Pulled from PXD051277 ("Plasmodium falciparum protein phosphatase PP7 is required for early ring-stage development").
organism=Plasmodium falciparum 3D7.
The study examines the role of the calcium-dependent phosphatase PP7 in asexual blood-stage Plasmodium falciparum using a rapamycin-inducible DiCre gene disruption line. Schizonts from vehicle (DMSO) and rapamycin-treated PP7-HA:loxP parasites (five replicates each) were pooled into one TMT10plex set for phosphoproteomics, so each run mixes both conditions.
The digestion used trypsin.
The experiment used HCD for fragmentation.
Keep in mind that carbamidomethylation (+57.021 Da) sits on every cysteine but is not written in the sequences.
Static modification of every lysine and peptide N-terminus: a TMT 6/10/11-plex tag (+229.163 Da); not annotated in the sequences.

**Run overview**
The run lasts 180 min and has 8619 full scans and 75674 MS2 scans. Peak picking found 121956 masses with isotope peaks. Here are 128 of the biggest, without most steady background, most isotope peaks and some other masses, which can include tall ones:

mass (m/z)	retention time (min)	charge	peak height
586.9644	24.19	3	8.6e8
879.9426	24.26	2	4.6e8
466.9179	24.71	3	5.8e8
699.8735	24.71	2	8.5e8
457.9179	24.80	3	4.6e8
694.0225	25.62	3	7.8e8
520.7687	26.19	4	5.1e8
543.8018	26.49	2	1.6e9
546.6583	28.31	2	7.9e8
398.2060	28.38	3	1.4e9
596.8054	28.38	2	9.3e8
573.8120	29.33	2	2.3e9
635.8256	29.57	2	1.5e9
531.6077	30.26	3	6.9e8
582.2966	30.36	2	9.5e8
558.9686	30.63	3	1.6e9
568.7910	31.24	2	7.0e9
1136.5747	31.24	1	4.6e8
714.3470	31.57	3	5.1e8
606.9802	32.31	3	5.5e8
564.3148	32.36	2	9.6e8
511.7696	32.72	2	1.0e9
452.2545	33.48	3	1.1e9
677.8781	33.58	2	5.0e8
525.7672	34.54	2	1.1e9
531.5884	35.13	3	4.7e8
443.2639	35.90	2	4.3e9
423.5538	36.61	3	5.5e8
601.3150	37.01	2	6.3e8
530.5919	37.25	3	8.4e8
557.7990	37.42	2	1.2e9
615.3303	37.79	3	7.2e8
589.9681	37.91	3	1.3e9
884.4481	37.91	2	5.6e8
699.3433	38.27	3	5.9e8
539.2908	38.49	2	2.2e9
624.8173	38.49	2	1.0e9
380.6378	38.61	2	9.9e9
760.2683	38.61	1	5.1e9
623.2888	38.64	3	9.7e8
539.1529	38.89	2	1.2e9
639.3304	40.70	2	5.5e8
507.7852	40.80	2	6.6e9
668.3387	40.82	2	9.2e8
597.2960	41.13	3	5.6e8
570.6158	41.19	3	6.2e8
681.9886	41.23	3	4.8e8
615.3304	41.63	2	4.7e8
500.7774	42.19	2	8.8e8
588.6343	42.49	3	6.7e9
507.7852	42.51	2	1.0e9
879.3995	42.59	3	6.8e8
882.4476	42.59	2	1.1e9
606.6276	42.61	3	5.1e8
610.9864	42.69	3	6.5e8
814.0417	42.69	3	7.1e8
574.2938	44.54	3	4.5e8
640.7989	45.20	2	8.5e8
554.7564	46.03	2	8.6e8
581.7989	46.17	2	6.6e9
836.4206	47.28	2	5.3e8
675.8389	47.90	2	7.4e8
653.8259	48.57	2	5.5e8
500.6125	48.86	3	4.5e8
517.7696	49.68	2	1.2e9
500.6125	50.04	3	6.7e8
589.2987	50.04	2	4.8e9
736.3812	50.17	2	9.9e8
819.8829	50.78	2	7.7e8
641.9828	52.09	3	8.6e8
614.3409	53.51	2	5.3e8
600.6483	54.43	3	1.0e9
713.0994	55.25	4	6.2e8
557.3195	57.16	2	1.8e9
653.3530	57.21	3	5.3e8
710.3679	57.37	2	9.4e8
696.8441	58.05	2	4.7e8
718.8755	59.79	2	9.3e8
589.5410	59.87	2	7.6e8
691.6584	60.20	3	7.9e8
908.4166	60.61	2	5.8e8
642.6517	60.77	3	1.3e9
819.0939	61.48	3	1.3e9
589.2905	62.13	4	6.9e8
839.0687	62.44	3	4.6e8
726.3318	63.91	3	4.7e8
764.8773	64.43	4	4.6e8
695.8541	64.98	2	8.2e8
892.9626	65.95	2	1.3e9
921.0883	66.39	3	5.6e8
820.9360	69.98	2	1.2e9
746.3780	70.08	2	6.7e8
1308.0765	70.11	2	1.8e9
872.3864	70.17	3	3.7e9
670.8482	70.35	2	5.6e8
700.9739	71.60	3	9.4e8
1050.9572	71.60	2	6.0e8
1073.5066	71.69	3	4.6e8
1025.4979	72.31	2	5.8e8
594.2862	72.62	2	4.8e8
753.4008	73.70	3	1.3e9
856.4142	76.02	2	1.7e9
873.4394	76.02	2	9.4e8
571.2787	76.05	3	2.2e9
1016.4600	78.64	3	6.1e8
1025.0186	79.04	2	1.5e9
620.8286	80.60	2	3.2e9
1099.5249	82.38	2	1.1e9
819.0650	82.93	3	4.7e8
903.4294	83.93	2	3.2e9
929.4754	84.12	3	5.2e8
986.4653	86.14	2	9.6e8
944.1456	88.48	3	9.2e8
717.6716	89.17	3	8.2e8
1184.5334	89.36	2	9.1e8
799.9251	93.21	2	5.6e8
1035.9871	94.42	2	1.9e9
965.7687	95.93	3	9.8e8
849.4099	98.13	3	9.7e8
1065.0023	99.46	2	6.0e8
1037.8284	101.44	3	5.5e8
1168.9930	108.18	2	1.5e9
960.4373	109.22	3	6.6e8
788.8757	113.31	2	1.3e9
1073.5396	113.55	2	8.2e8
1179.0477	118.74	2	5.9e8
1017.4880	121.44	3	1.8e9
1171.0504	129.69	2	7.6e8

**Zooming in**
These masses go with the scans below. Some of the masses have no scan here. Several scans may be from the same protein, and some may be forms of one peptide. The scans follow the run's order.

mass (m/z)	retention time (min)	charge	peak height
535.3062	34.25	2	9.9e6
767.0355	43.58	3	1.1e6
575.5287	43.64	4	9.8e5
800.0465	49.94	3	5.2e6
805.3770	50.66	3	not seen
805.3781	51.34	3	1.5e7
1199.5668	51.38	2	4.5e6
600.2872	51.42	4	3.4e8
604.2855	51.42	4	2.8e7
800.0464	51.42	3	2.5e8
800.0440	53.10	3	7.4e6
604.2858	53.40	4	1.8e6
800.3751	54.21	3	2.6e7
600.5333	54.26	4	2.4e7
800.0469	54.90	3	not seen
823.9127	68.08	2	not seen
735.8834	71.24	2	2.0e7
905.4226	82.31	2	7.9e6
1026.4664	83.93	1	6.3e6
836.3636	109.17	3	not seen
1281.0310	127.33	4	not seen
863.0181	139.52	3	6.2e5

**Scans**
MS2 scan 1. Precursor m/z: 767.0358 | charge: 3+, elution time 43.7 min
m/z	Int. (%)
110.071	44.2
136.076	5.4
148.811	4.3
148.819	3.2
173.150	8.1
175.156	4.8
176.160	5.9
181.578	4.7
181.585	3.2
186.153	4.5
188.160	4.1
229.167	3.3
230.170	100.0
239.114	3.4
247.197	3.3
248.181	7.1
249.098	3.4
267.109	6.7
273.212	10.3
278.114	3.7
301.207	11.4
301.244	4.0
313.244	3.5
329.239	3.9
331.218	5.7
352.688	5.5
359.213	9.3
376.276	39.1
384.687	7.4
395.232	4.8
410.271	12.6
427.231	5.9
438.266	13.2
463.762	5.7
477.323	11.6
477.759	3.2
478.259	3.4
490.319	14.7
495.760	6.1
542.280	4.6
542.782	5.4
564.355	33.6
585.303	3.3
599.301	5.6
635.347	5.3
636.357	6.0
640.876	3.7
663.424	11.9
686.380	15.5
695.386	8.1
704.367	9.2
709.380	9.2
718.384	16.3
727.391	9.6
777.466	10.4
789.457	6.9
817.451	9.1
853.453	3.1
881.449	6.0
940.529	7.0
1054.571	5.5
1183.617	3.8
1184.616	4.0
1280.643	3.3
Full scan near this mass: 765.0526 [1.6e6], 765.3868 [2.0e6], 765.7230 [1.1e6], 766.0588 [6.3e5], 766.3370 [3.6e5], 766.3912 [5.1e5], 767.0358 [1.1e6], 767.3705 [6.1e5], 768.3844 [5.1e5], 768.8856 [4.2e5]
Fragment matches: 376.276 [y1+ +K]; 477.323 [y2+ +T]; 564.355 [y3+ +S]; 663.424 [y4+ +V]; 777.466 [y5+ +N]; 940.529 [y6+ +Y]; 1054.571 [y7+ +N]; 1183.617 [y8+ +E]; 301.207 [b1+ +A]; 438.266 [b2+ +H]; 585.303 [b3+ +M(ox)]; 635.347 [b4-CH4SO+]; 384.687 [b5-H3PO4++]; 881.449 [b6-H3PO4+]; 273.212 [a1+]; 410.271 [a2+]; 110.071 [immonium H]; 136.076 [immonium Y]; 230.170 [intact tag]; 1184.616 [y8+ M+1]
Top candidate: AHM(ox)NS(ph)LHENYNVSTK, very strong, 99%
Protein: Uncharacterized protein (PF3D7_1140400, Q8IHW1)

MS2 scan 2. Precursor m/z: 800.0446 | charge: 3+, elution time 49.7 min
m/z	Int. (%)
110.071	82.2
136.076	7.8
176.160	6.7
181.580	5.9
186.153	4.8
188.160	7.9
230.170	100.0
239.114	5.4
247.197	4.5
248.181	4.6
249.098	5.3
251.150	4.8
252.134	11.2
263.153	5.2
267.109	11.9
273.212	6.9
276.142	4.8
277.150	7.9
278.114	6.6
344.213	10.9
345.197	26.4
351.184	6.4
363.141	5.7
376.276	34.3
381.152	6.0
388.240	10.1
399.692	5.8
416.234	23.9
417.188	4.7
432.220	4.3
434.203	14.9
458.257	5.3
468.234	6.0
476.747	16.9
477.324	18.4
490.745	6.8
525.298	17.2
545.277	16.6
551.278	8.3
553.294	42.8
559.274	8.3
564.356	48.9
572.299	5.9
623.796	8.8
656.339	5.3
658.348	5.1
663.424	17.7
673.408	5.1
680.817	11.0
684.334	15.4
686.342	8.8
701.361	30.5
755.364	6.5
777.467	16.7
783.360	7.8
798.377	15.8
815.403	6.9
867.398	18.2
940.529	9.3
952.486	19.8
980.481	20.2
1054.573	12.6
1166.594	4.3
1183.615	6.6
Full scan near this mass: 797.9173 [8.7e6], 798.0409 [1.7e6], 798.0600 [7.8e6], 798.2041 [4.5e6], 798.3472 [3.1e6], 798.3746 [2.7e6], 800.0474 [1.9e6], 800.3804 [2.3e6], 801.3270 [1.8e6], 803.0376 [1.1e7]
Relative to scan 1, this peptide measures about 99.03 Da heavier. Recurring here: scan 1's y1+, y2+, y3+, y4+, y5+, y6+, y7+ and y8+. Moved by the same mass: that scan's b3+ to 684.334 (b4+ here).
Fragment matches: 376.276 [y1+ +K]; 477.324 [y2+ +T]; 564.356 [y3+ +S]; 663.424 [y4+ +V]; 777.467 [y5+ +N]; 940.529 [y6+ +Y]; 1054.573 [y7+ +N]; 1183.615 [y8+ +E]; 345.197 [b1+ +D]; 416.234 [b2+ +A]; 553.294 [b3+ +H]; 277.150 [b3++]; 684.334 [b4+ +M]; 798.377 [b5+ +N]; 399.692 [b5++]; 1166.594 [y8-NH3+]; 867.398 [b6-H3PO4+]; 434.203 [b6-H3PO4++]; 980.481 [b7-H3PO4+]; 490.745 [b7-H3PO4++]; 559.274 [b8-H3PO4++]; 623.796 [b9-H3PO4++]; 680.817 [b10-H3PO4++]; 388.240 [a2+]; 525.298 [a3+]; 656.339 [a4+]; 239.114 [internal-HE-CO]; 249.098 [internal-HE-H2O]; 251.150 [internal-LH]; 267.109 [internal-HE]; 278.114 [internal-NY]; 363.141 [internal-HEN-H2O]; 381.152 [internal-HEN]; 110.071 [immonium H]; 136.076 [immonium Y]; 230.170 [intact tag]
Top candidate: DAHMNS(ph)LHENYNVSTK, very strong, 99%
Protein: Uncharacterized protein (PF3D7_1140400, Q8IHW1)

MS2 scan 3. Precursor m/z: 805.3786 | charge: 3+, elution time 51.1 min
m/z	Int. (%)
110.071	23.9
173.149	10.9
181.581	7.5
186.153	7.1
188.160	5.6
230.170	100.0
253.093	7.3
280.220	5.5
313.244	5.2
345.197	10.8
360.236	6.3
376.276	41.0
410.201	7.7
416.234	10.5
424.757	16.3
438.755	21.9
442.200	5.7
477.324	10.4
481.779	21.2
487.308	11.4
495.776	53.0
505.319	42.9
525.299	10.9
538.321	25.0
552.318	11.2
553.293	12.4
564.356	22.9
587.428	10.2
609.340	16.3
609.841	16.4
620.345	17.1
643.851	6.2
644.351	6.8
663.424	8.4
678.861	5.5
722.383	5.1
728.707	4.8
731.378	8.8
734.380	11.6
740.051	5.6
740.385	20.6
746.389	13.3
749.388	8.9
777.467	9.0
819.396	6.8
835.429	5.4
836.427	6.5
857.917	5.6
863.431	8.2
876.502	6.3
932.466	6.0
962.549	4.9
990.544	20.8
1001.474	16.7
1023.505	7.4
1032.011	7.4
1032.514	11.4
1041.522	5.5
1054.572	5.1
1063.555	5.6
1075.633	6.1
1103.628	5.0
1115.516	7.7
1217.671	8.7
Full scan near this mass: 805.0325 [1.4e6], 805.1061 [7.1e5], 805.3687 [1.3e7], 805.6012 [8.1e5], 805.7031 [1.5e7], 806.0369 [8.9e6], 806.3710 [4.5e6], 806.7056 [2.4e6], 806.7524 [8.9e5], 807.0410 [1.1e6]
Compared with scan 2, this peptide measures about 16.00 Da heavier. Shared peaks include that scan's b2+, b3+, y1+, y2+, y3+, y4+, y5+ and y7+.
Fragment matches: 376.276 [y1+ +K]; 477.324 [y2+ +T]; 564.356 [y3+ +S]; 663.424 [y4+ +V]; 777.467 [y5+ +N]; 1054.572 [y7+ +NY]; 345.197 [b1+ +D]; 416.234 [b2+ +A]; 553.293 [b3+ +H]; 442.200 [b6-H3PO4++]; 525.299 [a3+]; 110.071 [immonium H]; 230.170 [intact tag]
Top candidate: DAHM(ox)NS(ph)LHENYNVSTK, very strong, 98%
Protein: Uncharacterized protein (PF3D7_1140400, Q8IHW1)

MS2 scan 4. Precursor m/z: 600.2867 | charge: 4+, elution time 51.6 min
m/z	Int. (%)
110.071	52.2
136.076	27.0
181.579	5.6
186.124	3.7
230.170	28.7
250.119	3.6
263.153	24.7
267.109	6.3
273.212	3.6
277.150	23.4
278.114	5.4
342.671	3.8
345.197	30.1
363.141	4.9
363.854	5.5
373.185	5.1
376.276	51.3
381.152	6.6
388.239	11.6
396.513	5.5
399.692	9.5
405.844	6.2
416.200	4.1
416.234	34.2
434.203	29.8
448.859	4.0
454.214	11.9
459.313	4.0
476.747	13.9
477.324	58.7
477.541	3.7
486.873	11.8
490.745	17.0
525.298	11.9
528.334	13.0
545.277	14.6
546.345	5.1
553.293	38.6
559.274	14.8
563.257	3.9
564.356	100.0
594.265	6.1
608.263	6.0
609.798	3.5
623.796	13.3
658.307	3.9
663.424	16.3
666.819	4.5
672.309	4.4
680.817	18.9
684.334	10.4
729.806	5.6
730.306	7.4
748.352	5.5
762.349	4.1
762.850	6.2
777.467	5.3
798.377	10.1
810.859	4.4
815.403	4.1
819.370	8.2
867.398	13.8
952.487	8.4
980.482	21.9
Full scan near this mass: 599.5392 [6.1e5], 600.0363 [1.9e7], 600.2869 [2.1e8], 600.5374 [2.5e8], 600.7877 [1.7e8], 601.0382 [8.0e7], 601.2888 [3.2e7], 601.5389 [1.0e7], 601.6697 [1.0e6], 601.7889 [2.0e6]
Same neutral mass as scan 2, in a different charge state, but 2 min later. Recurring here: that scan's b4+, b5+, b5++, y1+, y2+, y3+, y4+ and y5+.
Fragment matches: 376.276 [y1+ +K]; 477.324 [y2+ +T]; 564.356 [y3+ +S]; 663.424 [y4+ +V]; 777.467 [y5+ +N]; 345.197 [b1+ +D]; 416.234 [b2+ +A]; 553.293 [b3+ +H]; 277.150 [b3++]; 684.334 [b4+ +M]; 342.671 [b4++]; 798.377 [b5+ +N]; 399.692 [b5++]; 608.263 [b8++ +S(ph)LH]; 405.844 [b8+++]; 448.859 [b9+++ +E]; 729.806 [b10++ +N]; 486.873 [b10+++]; 459.313 [y2-H2O+]; 546.345 [y3-H2O+]; 867.398 [b6-H3PO4+]; 434.203 [b6-H3PO4++]; 980.482 [b7-H3PO4+]; 490.745 [b7-H3PO4++]; 559.274 [b8-H3PO4++]; 623.796 [b9-H3PO4++]; 680.817 [b10-H3PO4++]; 762.349 [b11-H3PO4++]; 819.370 [b12-H3PO4++]; 388.239 [a2+]; 525.298 [a3+]; 250.119 [internal-NY-CO]; 267.109 [internal-HE]; 278.114 [internal-NY]; 363.141 [internal-HEN-H2O]; 381.152 [internal-HEN]; 110.071 [immonium H]; 136.076 [immonium Y]; 230.170 [intact tag]; 730.306 [b10++ M+1]; 762.850 [b11-H3PO4++ M+1]
Top candidate: DAHMNS(ph)LHENYNVSTK, very strong, 99%
Protein: Uncharacterized protein (PF3D7_1140400, Q8IHW1)

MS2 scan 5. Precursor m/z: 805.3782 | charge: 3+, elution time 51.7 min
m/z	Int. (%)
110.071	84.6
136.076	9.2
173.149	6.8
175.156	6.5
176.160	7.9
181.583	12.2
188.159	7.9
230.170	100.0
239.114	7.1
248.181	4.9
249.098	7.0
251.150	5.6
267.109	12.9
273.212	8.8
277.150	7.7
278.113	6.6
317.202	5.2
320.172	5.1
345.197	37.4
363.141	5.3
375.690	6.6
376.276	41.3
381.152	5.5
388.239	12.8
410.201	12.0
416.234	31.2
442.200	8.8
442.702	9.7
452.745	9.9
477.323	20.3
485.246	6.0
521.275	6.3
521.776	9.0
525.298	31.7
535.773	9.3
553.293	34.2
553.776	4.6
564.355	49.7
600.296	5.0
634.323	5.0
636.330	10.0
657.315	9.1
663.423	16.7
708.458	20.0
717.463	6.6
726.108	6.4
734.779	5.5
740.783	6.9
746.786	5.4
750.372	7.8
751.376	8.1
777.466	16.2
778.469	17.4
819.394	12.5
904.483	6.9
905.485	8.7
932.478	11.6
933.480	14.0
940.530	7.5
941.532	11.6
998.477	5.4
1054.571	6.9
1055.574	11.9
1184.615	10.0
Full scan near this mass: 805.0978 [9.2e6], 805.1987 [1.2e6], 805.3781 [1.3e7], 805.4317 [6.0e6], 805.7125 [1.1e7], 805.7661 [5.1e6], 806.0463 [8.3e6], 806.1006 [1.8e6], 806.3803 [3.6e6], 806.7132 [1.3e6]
Same precursor as scan 3. Recurring here: scan 3's b2+, b3+, y1+, y2+, y3+, y4+, y5+ and y7+.
Fragment matches: 376.276 [y1+ +K]; 477.323 [y2+ +T]; 564.355 [y3+ +S]; 663.423 [y4+ +V]; 777.466 [y5+ +N]; 940.530 [y6+ +Y]; 1054.571 [y7+ +N]; 345.197 [b1+ +D]; 416.234 [b2+ +A]; 553.293 [b3+ +H]; 277.150 [b3++]; 636.330 [b4-CH4SO+]; 750.372 [b5-CH4SO+]; 442.200 [b6-H3PO4++]; 317.202 [a1+]; 388.239 [a2+]; 525.298 [a3+]; 239.114 [internal-HE-CO]; 249.098 [internal-HE-H2O]; 251.150 [internal-LH]; 267.109 [internal-HE]; 278.113 [internal-NY]; 363.141 [internal-HEN-H2O]; 381.152 [internal-HEN]; 110.071 [immonium H]; 136.076 [immonium Y]; 230.170 [intact tag]; 442.702 [b6-H3PO4++ M+1]
Top candidate: DAHM(ox)NS(ph)LHENYNVSTK, very strong, 99%
Protein: Uncharacterized protein (PF3D7_1140400, Q8IHW1)

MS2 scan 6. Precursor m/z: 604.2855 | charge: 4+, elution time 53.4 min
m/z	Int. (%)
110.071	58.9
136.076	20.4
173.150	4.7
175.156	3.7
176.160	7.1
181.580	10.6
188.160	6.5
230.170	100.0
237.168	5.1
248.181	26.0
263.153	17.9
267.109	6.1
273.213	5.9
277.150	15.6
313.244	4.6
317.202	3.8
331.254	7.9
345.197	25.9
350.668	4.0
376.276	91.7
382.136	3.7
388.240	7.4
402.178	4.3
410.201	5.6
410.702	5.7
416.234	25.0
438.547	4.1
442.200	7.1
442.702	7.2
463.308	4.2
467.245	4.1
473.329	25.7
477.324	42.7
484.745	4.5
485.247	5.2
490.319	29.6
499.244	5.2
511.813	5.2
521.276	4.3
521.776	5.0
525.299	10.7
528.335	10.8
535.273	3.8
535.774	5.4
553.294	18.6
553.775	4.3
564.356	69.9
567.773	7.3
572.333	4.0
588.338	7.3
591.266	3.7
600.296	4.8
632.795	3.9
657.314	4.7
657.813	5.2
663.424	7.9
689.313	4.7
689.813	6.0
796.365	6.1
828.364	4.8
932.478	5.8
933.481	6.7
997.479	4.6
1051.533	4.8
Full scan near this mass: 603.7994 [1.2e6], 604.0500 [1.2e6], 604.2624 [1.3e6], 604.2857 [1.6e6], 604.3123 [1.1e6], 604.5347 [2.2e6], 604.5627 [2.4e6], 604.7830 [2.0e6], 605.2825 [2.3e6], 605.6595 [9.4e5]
Same neutral mass as scan 5, at another charge, but 2 min later. Shared peaks include scan 5's b1+, b2+, b3+, b3++, y1+, y2+, y3+ and y4+.
Fragment matches: 376.276 [y1+ +K]; 477.324 [y2+ +T]; 564.356 [y3+ +S]; 663.424 [y4+ +V]; 345.197 [b1+ +D]; 416.234 [b2+ +A]; 553.294 [b3+ +H]; 277.150 [b3++]; 350.668 [b4++ +M(ox)]; 796.365 [b5-H2O+]; 442.200 [b6-H3PO4++]; 317.202 [a1+]; 388.240 [a2+]; 525.299 [a3+]; 267.109 [internal-HE]; 110.071 [immonium H]; 136.076 [immonium Y]; 230.170 [intact tag]; 442.702 [b6-H3PO4++ M+1]
Top candidate: DAHM(ox)NS(ph)LHENYNVSTK, strong, 90% or DAHM(ox)NSLHENY(ph)NVSTK, very weak, 5%
Too few site-determining ions to place the modification firmly.
Protein: Uncharacterized protein (PF3D7_1140400, Q8IHW1)

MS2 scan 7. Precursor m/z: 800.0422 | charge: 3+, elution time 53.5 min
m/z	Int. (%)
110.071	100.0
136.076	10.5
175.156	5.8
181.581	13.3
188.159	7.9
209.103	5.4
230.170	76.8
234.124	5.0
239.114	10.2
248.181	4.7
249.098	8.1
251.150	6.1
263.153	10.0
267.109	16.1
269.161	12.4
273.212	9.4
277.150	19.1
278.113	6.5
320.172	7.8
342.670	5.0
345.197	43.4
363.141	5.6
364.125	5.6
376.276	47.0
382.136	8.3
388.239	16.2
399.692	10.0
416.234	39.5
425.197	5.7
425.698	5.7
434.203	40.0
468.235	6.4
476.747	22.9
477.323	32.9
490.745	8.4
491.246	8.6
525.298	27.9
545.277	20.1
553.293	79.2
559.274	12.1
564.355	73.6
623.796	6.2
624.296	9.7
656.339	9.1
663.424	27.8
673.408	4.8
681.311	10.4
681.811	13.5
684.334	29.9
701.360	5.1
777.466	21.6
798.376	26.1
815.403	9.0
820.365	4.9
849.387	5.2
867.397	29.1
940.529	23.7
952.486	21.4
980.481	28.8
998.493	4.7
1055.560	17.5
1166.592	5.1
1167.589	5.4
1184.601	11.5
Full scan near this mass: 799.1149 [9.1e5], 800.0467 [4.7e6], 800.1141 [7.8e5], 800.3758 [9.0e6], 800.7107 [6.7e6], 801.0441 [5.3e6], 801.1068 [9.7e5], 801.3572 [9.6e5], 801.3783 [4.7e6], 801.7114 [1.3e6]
The same precursor as scan 2, but 4 min later. Shared peaks include that scan's b5+, b5++, y1+, y2+, y3+, y4+, y5+ and y6+.
Fragment matches: 376.276 [y1+ +K]; 477.323 [y2+ +T]; 564.355 [y3+ +S]; 663.424 [y4+ +V]; 777.466 [y5+ +N]; 940.529 [y6+ +Y]; 345.197 [b1+ +D]; 416.234 [b2+ +A]; 553.293 [b3+ +H]; 277.150 [b3++]; 684.334 [b4+ +M]; 342.670 [b4++]; 798.376 [b5+ +N]; 399.692 [b5++]; 1166.592 [y8-NH3+]; 849.387 [y12-NH3++]; 867.397 [b6-H3PO4+]; 434.203 [b6-H3PO4++]; 980.481 [b7-H3PO4+]; 490.745 [b7-H3PO4++]; 559.274 [b8-H3PO4++]; 623.796 [b9-H3PO4++]; 388.239 [a2+]; 525.298 [a3+]; 656.339 [a4+]; 209.103 [internal-AH]; 239.114 [internal-HE-CO]; 249.098 [internal-HE-H2O]; 251.150 [internal-LH]; 267.109 [internal-HE]; 278.113 [internal-NY]; 110.071 [immonium H]; 136.076 [immonium Y]; 230.170 [intact tag]; 491.246 [b7-H3PO4++ M+1]; 1167.589 [y8-NH3+ M+1]
Top candidate: DAHMNS(ph)LHENYNVSTK, strong, 90%
Protein: Uncharacterized protein (PF3D7_1140400, Q8IHW1)

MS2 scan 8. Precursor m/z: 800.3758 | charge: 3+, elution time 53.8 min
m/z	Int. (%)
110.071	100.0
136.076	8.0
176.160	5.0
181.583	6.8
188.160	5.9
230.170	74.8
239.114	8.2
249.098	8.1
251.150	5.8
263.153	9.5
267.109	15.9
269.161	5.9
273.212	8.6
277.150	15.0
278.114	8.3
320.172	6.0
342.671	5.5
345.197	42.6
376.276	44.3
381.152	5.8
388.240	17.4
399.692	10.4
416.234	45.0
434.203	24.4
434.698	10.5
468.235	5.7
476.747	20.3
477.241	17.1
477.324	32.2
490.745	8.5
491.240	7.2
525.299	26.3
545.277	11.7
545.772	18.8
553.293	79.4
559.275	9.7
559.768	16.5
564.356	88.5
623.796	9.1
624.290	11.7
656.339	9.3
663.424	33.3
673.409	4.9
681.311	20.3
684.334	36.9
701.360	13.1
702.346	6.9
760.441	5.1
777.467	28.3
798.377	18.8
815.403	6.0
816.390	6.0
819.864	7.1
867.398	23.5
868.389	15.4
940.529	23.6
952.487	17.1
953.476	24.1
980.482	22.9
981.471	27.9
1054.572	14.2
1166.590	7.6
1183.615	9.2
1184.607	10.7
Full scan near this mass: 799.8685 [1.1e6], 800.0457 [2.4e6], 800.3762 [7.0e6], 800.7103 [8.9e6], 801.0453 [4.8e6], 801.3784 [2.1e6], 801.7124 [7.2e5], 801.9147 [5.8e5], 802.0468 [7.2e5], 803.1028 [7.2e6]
Fragment matches: 376.276 [y1+ +K]; 477.324 [y2+ +T]; 564.356 [y3+ +S]; 663.424 [y4+ +V]; 777.467 [y5+ +N]; 940.529 [y6+ +Y]; 1054.572 [y7+ +N]; 1183.615 [y8+ +E]; 345.197 [b1+ +D]; 416.234 [b2+ +A]; 553.293 [b3+ +H]; 277.150 [b3++]; 684.334 [b4+ +M]; 342.671 [b4++]; 798.377 [b5+ +N]; 399.692 [b5++]; 760.441 [y5-NH3+]; 1166.590 [y8-NH3+]; 867.398 [b6-H3PO4+]; 434.203 [b6-H3PO4++]; 980.482 [b7-H3PO4+]; 490.745 [b7-H3PO4++]; 559.275 [b8-H3PO4++]; 623.796 [b9-H3PO4++]; 388.240 [a2+]; 525.299 [a3+]; 656.339 [a4+]; 239.114 [internal-HE-CO]; 249.098 [internal-HE-H2O]; 251.150 [internal-LH]; 267.109 [internal-HE]; 278.114 [internal-NY]; 381.152 [internal-HEN]; 110.071 [immonium H]; 136.076 [immonium Y]; 230.170 [intact tag]
Top candidate: DAHMNS(ph)LHENYNVSTK isolated at M+1, strong, 90%
Protein: Uncharacterized protein (PF3D7_1140400, Q8IHW1)

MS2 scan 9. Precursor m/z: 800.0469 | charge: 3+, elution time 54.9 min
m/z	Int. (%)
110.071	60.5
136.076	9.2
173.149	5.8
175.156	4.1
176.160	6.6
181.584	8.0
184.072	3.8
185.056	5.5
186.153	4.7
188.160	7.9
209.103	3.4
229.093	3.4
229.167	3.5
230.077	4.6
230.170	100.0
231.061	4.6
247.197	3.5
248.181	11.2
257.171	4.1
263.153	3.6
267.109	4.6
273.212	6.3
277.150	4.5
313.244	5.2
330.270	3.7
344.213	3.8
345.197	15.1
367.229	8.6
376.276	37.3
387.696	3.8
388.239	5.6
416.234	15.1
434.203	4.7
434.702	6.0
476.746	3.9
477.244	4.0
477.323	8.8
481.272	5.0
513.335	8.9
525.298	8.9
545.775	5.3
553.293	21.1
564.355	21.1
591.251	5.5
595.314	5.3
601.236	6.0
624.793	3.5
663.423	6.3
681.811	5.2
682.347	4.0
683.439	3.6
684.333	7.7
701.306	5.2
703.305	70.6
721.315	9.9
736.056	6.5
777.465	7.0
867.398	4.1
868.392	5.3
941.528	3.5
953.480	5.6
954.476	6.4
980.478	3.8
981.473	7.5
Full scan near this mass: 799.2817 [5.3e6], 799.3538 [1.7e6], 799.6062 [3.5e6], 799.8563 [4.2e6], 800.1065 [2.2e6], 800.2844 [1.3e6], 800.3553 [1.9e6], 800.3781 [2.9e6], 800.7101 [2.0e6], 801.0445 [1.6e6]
Same neutral mass as scan 4, in a different charge state, but 3 min later. The peaks in common include scan 4's b3+, b3++, b4+, y1+, y2+, y3+, y4+ and y5+.
Fragment matches: 376.276 [y1+ +K]; 477.323 [y2+ +T]; 564.355 [y3+ +S]; 663.423 [y4+ +V]; 777.465 [y5+ +N]; 345.197 [b1+ +D]; 416.234 [b2+ +A]; 553.293 [b3+ +H]; 277.150 [b3++]; 684.333 [b4+ +M]; 867.398 [b6-H3PO4+]; 434.203 [b6-H3PO4++]; 980.478 [b7-H3PO4+]; 388.239 [a2+]; 525.298 [a3+]; 110.071 [immonium H]; 136.076 [immonium Y]; 230.170 [intact tag]
Top candidate: DAHMNS(ph)LHENYNVSTK, moderate, 80% or DAHMNSLHENY(ph)NVSTK, very weak, 15%
Too few site-determining ions to place the modification firmly.
Protein: Uncharacterized protein (PF3D7_1140400, Q8IHW1)

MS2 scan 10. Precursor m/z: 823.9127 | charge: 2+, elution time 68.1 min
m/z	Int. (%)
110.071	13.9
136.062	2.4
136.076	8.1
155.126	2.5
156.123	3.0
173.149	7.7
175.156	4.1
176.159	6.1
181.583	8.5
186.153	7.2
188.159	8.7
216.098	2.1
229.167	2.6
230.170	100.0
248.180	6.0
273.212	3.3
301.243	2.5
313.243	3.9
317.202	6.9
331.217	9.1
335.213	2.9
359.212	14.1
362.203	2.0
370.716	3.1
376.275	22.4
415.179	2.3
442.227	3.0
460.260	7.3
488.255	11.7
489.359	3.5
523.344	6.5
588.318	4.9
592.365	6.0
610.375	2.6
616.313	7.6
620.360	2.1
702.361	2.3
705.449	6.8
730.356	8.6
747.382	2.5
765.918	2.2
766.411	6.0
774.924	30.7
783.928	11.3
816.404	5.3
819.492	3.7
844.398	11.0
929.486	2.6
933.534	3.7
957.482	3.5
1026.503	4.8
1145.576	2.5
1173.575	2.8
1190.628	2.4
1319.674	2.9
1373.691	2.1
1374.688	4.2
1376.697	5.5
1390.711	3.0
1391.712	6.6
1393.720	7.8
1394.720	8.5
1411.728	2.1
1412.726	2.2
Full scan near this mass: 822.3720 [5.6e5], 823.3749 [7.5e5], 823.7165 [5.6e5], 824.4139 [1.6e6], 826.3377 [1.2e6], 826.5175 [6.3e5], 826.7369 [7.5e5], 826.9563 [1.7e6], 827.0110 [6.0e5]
Fragment matches: 376.275 [y1+ +K]; 523.344 [y2+ +F]; 359.212 [b1+ +E]; 488.255 [b2+ +E]; 616.313 [b3+ +Q]; 730.356 [b4+ +N]; 844.398 [b5+ +N]; 957.482 [b6+ +L]; 592.365 [y3-H3PO4+]; 705.449 [y4-H3PO4+]; 819.492 [y5-H3PO4+]; 933.534 [y6-H3PO4+]; 1190.628 [y8-H3PO4+]; 1026.503 [b7-H3PO4+]; 1173.575 [b8-H3PO4+]; 331.217 [a1+]; 460.260 [a2+]; 588.318 [a3+]; 702.361 [a4+]; 816.404 [a5+]; 929.486 [a6+]; 774.924 [parent-H3PO4++]; 230.170 [intact tag]
Top candidate: EEQNNLS(ph)FK, very strong, 99%
Protein: WD repeat-containing protein, putative (PF3D7_0321800, O97292)

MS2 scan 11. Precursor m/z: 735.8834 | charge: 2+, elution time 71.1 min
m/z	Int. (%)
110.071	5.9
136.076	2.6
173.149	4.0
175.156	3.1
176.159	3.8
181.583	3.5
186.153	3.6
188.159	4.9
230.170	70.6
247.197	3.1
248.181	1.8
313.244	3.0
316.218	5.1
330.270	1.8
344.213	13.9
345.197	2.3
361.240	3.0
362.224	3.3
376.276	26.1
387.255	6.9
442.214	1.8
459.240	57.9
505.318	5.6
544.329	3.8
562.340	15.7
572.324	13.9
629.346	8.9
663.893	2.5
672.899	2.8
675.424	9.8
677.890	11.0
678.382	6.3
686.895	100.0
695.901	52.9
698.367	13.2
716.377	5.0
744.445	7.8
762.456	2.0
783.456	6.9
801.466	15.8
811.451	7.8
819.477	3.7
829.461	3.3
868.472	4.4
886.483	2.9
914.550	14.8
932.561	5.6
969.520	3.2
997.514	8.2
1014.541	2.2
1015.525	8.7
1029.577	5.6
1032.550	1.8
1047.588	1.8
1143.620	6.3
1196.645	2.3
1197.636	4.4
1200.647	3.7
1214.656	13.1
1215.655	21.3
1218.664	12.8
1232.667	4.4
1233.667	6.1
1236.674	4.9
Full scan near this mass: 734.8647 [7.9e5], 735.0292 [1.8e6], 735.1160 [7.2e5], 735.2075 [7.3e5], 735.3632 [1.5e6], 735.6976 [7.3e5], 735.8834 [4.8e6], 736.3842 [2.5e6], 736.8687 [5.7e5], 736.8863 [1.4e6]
Fragment matches: 376.276 [y1+ +K]; 505.318 [y2+ +E]; 562.340 [y3+ +G]; 675.424 [y4+ +L]; 344.213 [b1+ +N]; 459.240 [b2+ +D]; 572.324 [b3+ +L]; 629.346 [b4+ +G]; 744.445 [y5-H3PO4+]; 801.466 [y6-H3PO4+]; 914.550 [y7-H3PO4+]; 1029.577 [y8-H3PO4+]; 442.214 [b2-NH3+]; 698.367 [b5-H3PO4+]; 811.451 [b6-H3PO4+]; 868.472 [b7-H3PO4+]; 997.514 [b8-H3PO4+]; 316.218 [a1+]; 544.329 [a3+]; 686.895 [parent-H3PO4++]; 230.170 [intact tag]
Top candidate: NDLGS(ph)LGEK, very strong, 99%
Protein: WD repeat-containing protein, putative (PF3D7_0321800, O97292)

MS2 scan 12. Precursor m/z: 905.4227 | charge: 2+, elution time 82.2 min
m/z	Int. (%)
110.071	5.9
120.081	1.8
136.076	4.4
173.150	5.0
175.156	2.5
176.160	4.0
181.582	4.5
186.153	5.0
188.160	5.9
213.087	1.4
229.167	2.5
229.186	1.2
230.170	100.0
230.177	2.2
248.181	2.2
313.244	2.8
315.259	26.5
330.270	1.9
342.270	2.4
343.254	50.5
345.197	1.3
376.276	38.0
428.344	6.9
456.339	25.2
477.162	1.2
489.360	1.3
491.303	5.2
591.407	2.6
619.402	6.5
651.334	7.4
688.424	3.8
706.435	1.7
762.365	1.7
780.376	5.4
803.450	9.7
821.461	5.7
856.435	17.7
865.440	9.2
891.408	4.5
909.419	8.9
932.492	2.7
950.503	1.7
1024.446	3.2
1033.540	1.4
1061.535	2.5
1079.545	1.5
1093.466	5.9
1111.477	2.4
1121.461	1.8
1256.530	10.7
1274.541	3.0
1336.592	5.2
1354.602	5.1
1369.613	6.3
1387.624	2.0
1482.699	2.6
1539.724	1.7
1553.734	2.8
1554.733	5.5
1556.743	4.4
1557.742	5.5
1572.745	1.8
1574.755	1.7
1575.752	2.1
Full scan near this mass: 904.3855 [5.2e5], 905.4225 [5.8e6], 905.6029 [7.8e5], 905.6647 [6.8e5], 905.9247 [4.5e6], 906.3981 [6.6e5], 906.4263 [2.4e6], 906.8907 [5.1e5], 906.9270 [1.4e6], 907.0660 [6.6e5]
Fragment matches: 376.276 [y1+ +K]; 491.303 [y2+ +D]; 651.334 [y3+ +C]; 780.376 [y4+ +E]; 909.419 [y5+ +E]; 1024.446 [y6+ +D]; 343.254 [b1+ +L]; 456.339 [b2+ +I]; 619.402 [b3+ +Y]; 762.365 [y4-H2O+]; 891.408 [y5-H2O+]; 1093.466 [y7-H3PO4+]; 1256.530 [y8-H3PO4+]; 1369.613 [y9-H3PO4+]; 688.424 [b4-H3PO4+]; 803.450 [b5-H3PO4+]; 932.492 [b6-H3PO4+]; 1061.535 [b7-H3PO4+]; 1336.592 [b9-H3PO4+]; 315.259 [a1+]; 428.344 [a2+]; 591.407 [a3+]; 856.435 [parent-H3PO4++]; 136.076 [immonium Y]; 230.170 [intact tag]
Top candidate: LIYS(ph)DEECDK, very strong, 99%
Protein: WD repeat-containing protein, putative (PF3D7_0321800, O97292)

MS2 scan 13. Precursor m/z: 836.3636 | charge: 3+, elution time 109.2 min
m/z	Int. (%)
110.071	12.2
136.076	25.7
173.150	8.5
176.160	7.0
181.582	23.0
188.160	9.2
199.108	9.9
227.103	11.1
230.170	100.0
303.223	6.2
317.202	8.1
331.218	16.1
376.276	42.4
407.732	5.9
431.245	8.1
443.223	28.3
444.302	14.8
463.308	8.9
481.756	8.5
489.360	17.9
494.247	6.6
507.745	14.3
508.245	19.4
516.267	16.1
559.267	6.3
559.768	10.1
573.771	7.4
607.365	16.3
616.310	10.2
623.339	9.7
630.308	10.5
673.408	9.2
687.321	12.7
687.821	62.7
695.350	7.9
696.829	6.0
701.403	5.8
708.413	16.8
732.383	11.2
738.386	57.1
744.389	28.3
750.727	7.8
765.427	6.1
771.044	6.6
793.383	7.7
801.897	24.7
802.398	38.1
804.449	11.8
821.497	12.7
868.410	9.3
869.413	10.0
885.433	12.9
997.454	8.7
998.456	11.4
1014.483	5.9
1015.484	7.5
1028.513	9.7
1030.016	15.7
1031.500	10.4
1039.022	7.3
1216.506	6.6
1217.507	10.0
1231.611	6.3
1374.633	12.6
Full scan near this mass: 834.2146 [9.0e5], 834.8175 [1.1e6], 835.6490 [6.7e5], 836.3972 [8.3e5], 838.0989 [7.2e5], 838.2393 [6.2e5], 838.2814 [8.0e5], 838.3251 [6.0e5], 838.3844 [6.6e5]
Fragment matches: 376.276 [y1+ +K]; 463.308 [y2+ +S]; 623.339 [y3+ +C]; 331.218 [b1+ +T]; 444.302 [b2+ +I]; 607.365 [b3+ +Y]; 708.413 [b4+ +T]; 821.497 [b5+ +L]; 481.756 [y6-H3PO4++]; 303.223 [a1+]; 136.076 [immonium Y]; 230.170 [intact tag]
Top candidate: TIYTLY(ph)TDS(ph)NS(ph)RCSK, weak, 50% or TIYTLYT(ph)DS(ph)NS(ph)RCSK, very weak, 25% or TIYTLY(ph)T(ph)DSNS(ph)RCSK, very weak, 20%
Too few site-determining ions to place the modification firmly.
Protein: WD repeat-containing protein, putative (PF3D7_0321800, O97292)

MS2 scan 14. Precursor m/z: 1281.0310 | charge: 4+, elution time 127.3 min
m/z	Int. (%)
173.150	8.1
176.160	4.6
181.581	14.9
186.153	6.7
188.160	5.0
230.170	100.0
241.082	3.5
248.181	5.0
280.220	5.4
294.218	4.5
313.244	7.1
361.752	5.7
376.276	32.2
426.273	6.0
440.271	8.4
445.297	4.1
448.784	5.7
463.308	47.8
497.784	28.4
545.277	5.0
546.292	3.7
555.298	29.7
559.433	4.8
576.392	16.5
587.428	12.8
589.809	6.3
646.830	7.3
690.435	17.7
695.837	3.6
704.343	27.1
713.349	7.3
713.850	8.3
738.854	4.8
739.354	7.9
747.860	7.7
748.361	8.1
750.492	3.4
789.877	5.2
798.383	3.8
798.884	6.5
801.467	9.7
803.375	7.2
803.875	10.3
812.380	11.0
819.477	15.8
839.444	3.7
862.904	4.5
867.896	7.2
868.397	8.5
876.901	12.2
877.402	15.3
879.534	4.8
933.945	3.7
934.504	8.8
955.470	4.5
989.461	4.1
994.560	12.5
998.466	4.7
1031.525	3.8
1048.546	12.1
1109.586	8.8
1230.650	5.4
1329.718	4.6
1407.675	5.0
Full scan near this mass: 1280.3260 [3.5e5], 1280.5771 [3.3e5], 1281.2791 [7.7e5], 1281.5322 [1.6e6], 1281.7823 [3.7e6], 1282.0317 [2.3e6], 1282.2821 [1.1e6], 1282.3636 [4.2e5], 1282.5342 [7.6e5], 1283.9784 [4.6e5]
Fragment matches: none made
Top candidate: no reliable match

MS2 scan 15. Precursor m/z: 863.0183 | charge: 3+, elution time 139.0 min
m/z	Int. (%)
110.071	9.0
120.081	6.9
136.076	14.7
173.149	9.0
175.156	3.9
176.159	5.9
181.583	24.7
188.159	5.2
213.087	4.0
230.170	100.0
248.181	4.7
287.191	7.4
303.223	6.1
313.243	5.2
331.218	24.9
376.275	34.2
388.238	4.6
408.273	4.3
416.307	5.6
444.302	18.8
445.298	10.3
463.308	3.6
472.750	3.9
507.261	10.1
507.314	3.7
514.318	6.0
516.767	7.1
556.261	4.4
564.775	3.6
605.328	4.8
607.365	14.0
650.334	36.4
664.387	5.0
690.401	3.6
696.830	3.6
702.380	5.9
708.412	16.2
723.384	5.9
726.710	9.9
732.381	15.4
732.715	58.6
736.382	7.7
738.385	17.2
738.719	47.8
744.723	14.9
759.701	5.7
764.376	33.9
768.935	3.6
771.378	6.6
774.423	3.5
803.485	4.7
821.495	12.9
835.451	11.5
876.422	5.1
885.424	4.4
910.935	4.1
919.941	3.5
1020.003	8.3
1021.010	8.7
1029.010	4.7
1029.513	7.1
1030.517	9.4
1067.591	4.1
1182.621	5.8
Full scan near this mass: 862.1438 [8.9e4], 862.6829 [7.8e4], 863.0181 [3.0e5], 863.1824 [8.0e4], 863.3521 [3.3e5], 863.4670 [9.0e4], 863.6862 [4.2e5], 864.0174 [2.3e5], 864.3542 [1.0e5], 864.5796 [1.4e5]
Fragment matches: 376.275 [y1+ +K]; 331.218 [b1+ +T]; 444.302 [b2+ +I]; 607.365 [b3+ +Y]; 708.412 [b4+ +T]; 821.495 [b5+ +L]; 445.298 [y2-H3PO4+]; 605.328 [y3-H3PO4+]; 690.401 [b4-H2O+]; 803.485 [b5-H2O+]; 1067.591 [b7-H3PO4+]; 1182.621 [b8-H3PO4+]; 303.223 [a1+]; 416.307 [a2+]; 136.076 [immonium Y]; 230.170 [intact tag]
Top candidate: TIYTLYT(ph)DS(ph)NS(ph)RCS(ph)K, moderate, 80%
Protein: WD repeat-containing protein, putative (PF3D7_0321800, O97292), if the peptide is right

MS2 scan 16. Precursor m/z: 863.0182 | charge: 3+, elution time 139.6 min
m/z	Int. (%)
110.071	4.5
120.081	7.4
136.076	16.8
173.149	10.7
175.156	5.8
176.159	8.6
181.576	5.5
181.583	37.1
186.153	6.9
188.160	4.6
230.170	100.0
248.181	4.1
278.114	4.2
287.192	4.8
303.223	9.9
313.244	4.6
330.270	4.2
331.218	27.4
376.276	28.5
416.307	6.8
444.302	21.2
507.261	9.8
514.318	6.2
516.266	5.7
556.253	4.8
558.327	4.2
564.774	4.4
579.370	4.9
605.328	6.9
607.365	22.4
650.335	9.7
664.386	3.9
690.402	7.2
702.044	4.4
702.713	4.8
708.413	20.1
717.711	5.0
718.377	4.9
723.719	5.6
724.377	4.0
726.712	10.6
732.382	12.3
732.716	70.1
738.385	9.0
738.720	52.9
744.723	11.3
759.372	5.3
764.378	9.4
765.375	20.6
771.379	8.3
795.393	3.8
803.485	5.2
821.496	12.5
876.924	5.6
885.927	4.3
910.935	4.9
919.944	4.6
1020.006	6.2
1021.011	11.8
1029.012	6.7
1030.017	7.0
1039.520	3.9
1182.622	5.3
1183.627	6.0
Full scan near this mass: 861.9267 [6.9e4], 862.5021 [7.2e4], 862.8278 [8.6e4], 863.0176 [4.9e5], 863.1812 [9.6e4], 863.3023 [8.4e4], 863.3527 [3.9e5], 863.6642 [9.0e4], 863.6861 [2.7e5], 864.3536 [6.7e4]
Fragment matches: 376.276 [y1+ +K]; 331.218 [b1+ +T]; 444.302 [b2+ +I]; 607.365 [b3+ +Y]; 708.413 [b4+ +T]; 821.496 [b5+ +L]; 605.328 [y3-H3PO4+]; 690.402 [b4-H2O+]; 803.485 [b5-H2O+]; 1182.622 [b8-H3PO4+]; 303.223 [a1+]; 416.307 [a2+]; 579.370 [a3+]; 136.076 [immonium Y]; 230.170 [intact tag]; 1183.627 [b8-H3PO4+ M+1]
Top candidate: TIYTLYT(ph)DS(ph)NS(ph)RCS(ph)K, weak, 55% or TIYTLY(ph)TDS(ph)NS(ph)RCS(ph)K, very weak, 10% or TIYTLY(ph)T(ph)DSNS(ph)RCS(ph)K, very weak, 10% or TIYTLY(ph)T(ph)DS(ph)NSRCS(ph)K, very weak, 5%
Too few site-determining ions to place the modification firmly.
Protein: WD repeat-containing protein, putative (PF3D7_0321800, O97292), if the peptide is right

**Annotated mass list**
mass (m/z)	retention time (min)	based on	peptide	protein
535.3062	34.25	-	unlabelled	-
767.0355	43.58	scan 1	AHM(ox)NS(ph)LHENYNVSTK	Uncharacterized protein (Q8IHW1)
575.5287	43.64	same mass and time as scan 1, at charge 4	AHM(ox)NS(ph)LHENYNVSTK	Uncharacterized protein (Q8IHW1)
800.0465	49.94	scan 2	DAHMNS(ph)LHENYNVSTK	Uncharacterized protein (Q8IHW1)
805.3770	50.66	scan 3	DAHM(ox)NS(ph)LHENYNVSTK	Uncharacterized protein (Q8IHW1)
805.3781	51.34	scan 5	DAHM(ox)NS(ph)LHENYNVSTK	Uncharacterized protein (Q8IHW1)
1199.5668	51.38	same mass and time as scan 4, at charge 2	DAHMNS(ph)LHENYNVSTK	Uncharacterized protein (Q8IHW1)
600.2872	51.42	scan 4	DAHMNS(ph)LHENYNVSTK	Uncharacterized protein (Q8IHW1)
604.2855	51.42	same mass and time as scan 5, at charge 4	DAHM(ox)NS(ph)LHENYNVSTK	Uncharacterized protein (Q8IHW1)
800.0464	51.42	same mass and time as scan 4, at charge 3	DAHMNS(ph)LHENYNVSTK	Uncharacterized protein (Q8IHW1)
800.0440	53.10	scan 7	DAHMNS(ph)LHENYNVSTK	Uncharacterized protein (Q8IHW1)
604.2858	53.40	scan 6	DAHM(ox)NS(ph)LHENYNVSTK (site uncertain)	Uncharacterized protein (Q8IHW1)
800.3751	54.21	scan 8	DAHMNS(ph)LHENYNVSTK isolated at M+1	Uncharacterized protein (Q8IHW1)
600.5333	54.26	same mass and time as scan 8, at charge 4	DAHMNS(ph)LHENYNVSTK isolated at M+1	Uncharacterized protein (Q8IHW1)
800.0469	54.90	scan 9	DAHMNS(ph)LHENYNVSTK (site uncertain)	Uncharacterized protein (Q8IHW1)
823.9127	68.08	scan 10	EEQNNLS(ph)FK	WD repeat-containing protein, putative (O97292)
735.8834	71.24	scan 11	NDLGS(ph)LGEK	WD repeat-containing protein, putative (O97292)
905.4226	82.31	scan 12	LIYS(ph)DEECDK	WD repeat-containing protein, putative (O97292)
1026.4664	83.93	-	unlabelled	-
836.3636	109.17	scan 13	TIYTLY(ph)TDS(ph)NS(ph)RCSK (site uncertain)	WD repeat-containing protein, putative (O97292)
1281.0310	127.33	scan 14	unlabelled	-
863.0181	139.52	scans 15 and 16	TIYTLYT(ph)DS(ph)NS(ph)RCS(ph)K (uncertain)	WD repeat-containing protein, putative (O97292), if the peptide is right

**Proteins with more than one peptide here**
- Scans 1, 2, 3, 4, 5, 6, 7, 8 and 9: 2 peptides of Uncharacterized protein (PF3D7_1140400, Q8IHW1). These scans cover residues 25-40 of its 167 residues.
- Scans 10, 11, 12 and 13: 4 peptides of WD repeat-containing protein, putative (PF3D7_0321800, O97292). These scans cover residues 302-311, 1486-1494, 1516-1530 and 2195-2203 of its 2706 residues. Scans 15 and 16 may belong here too.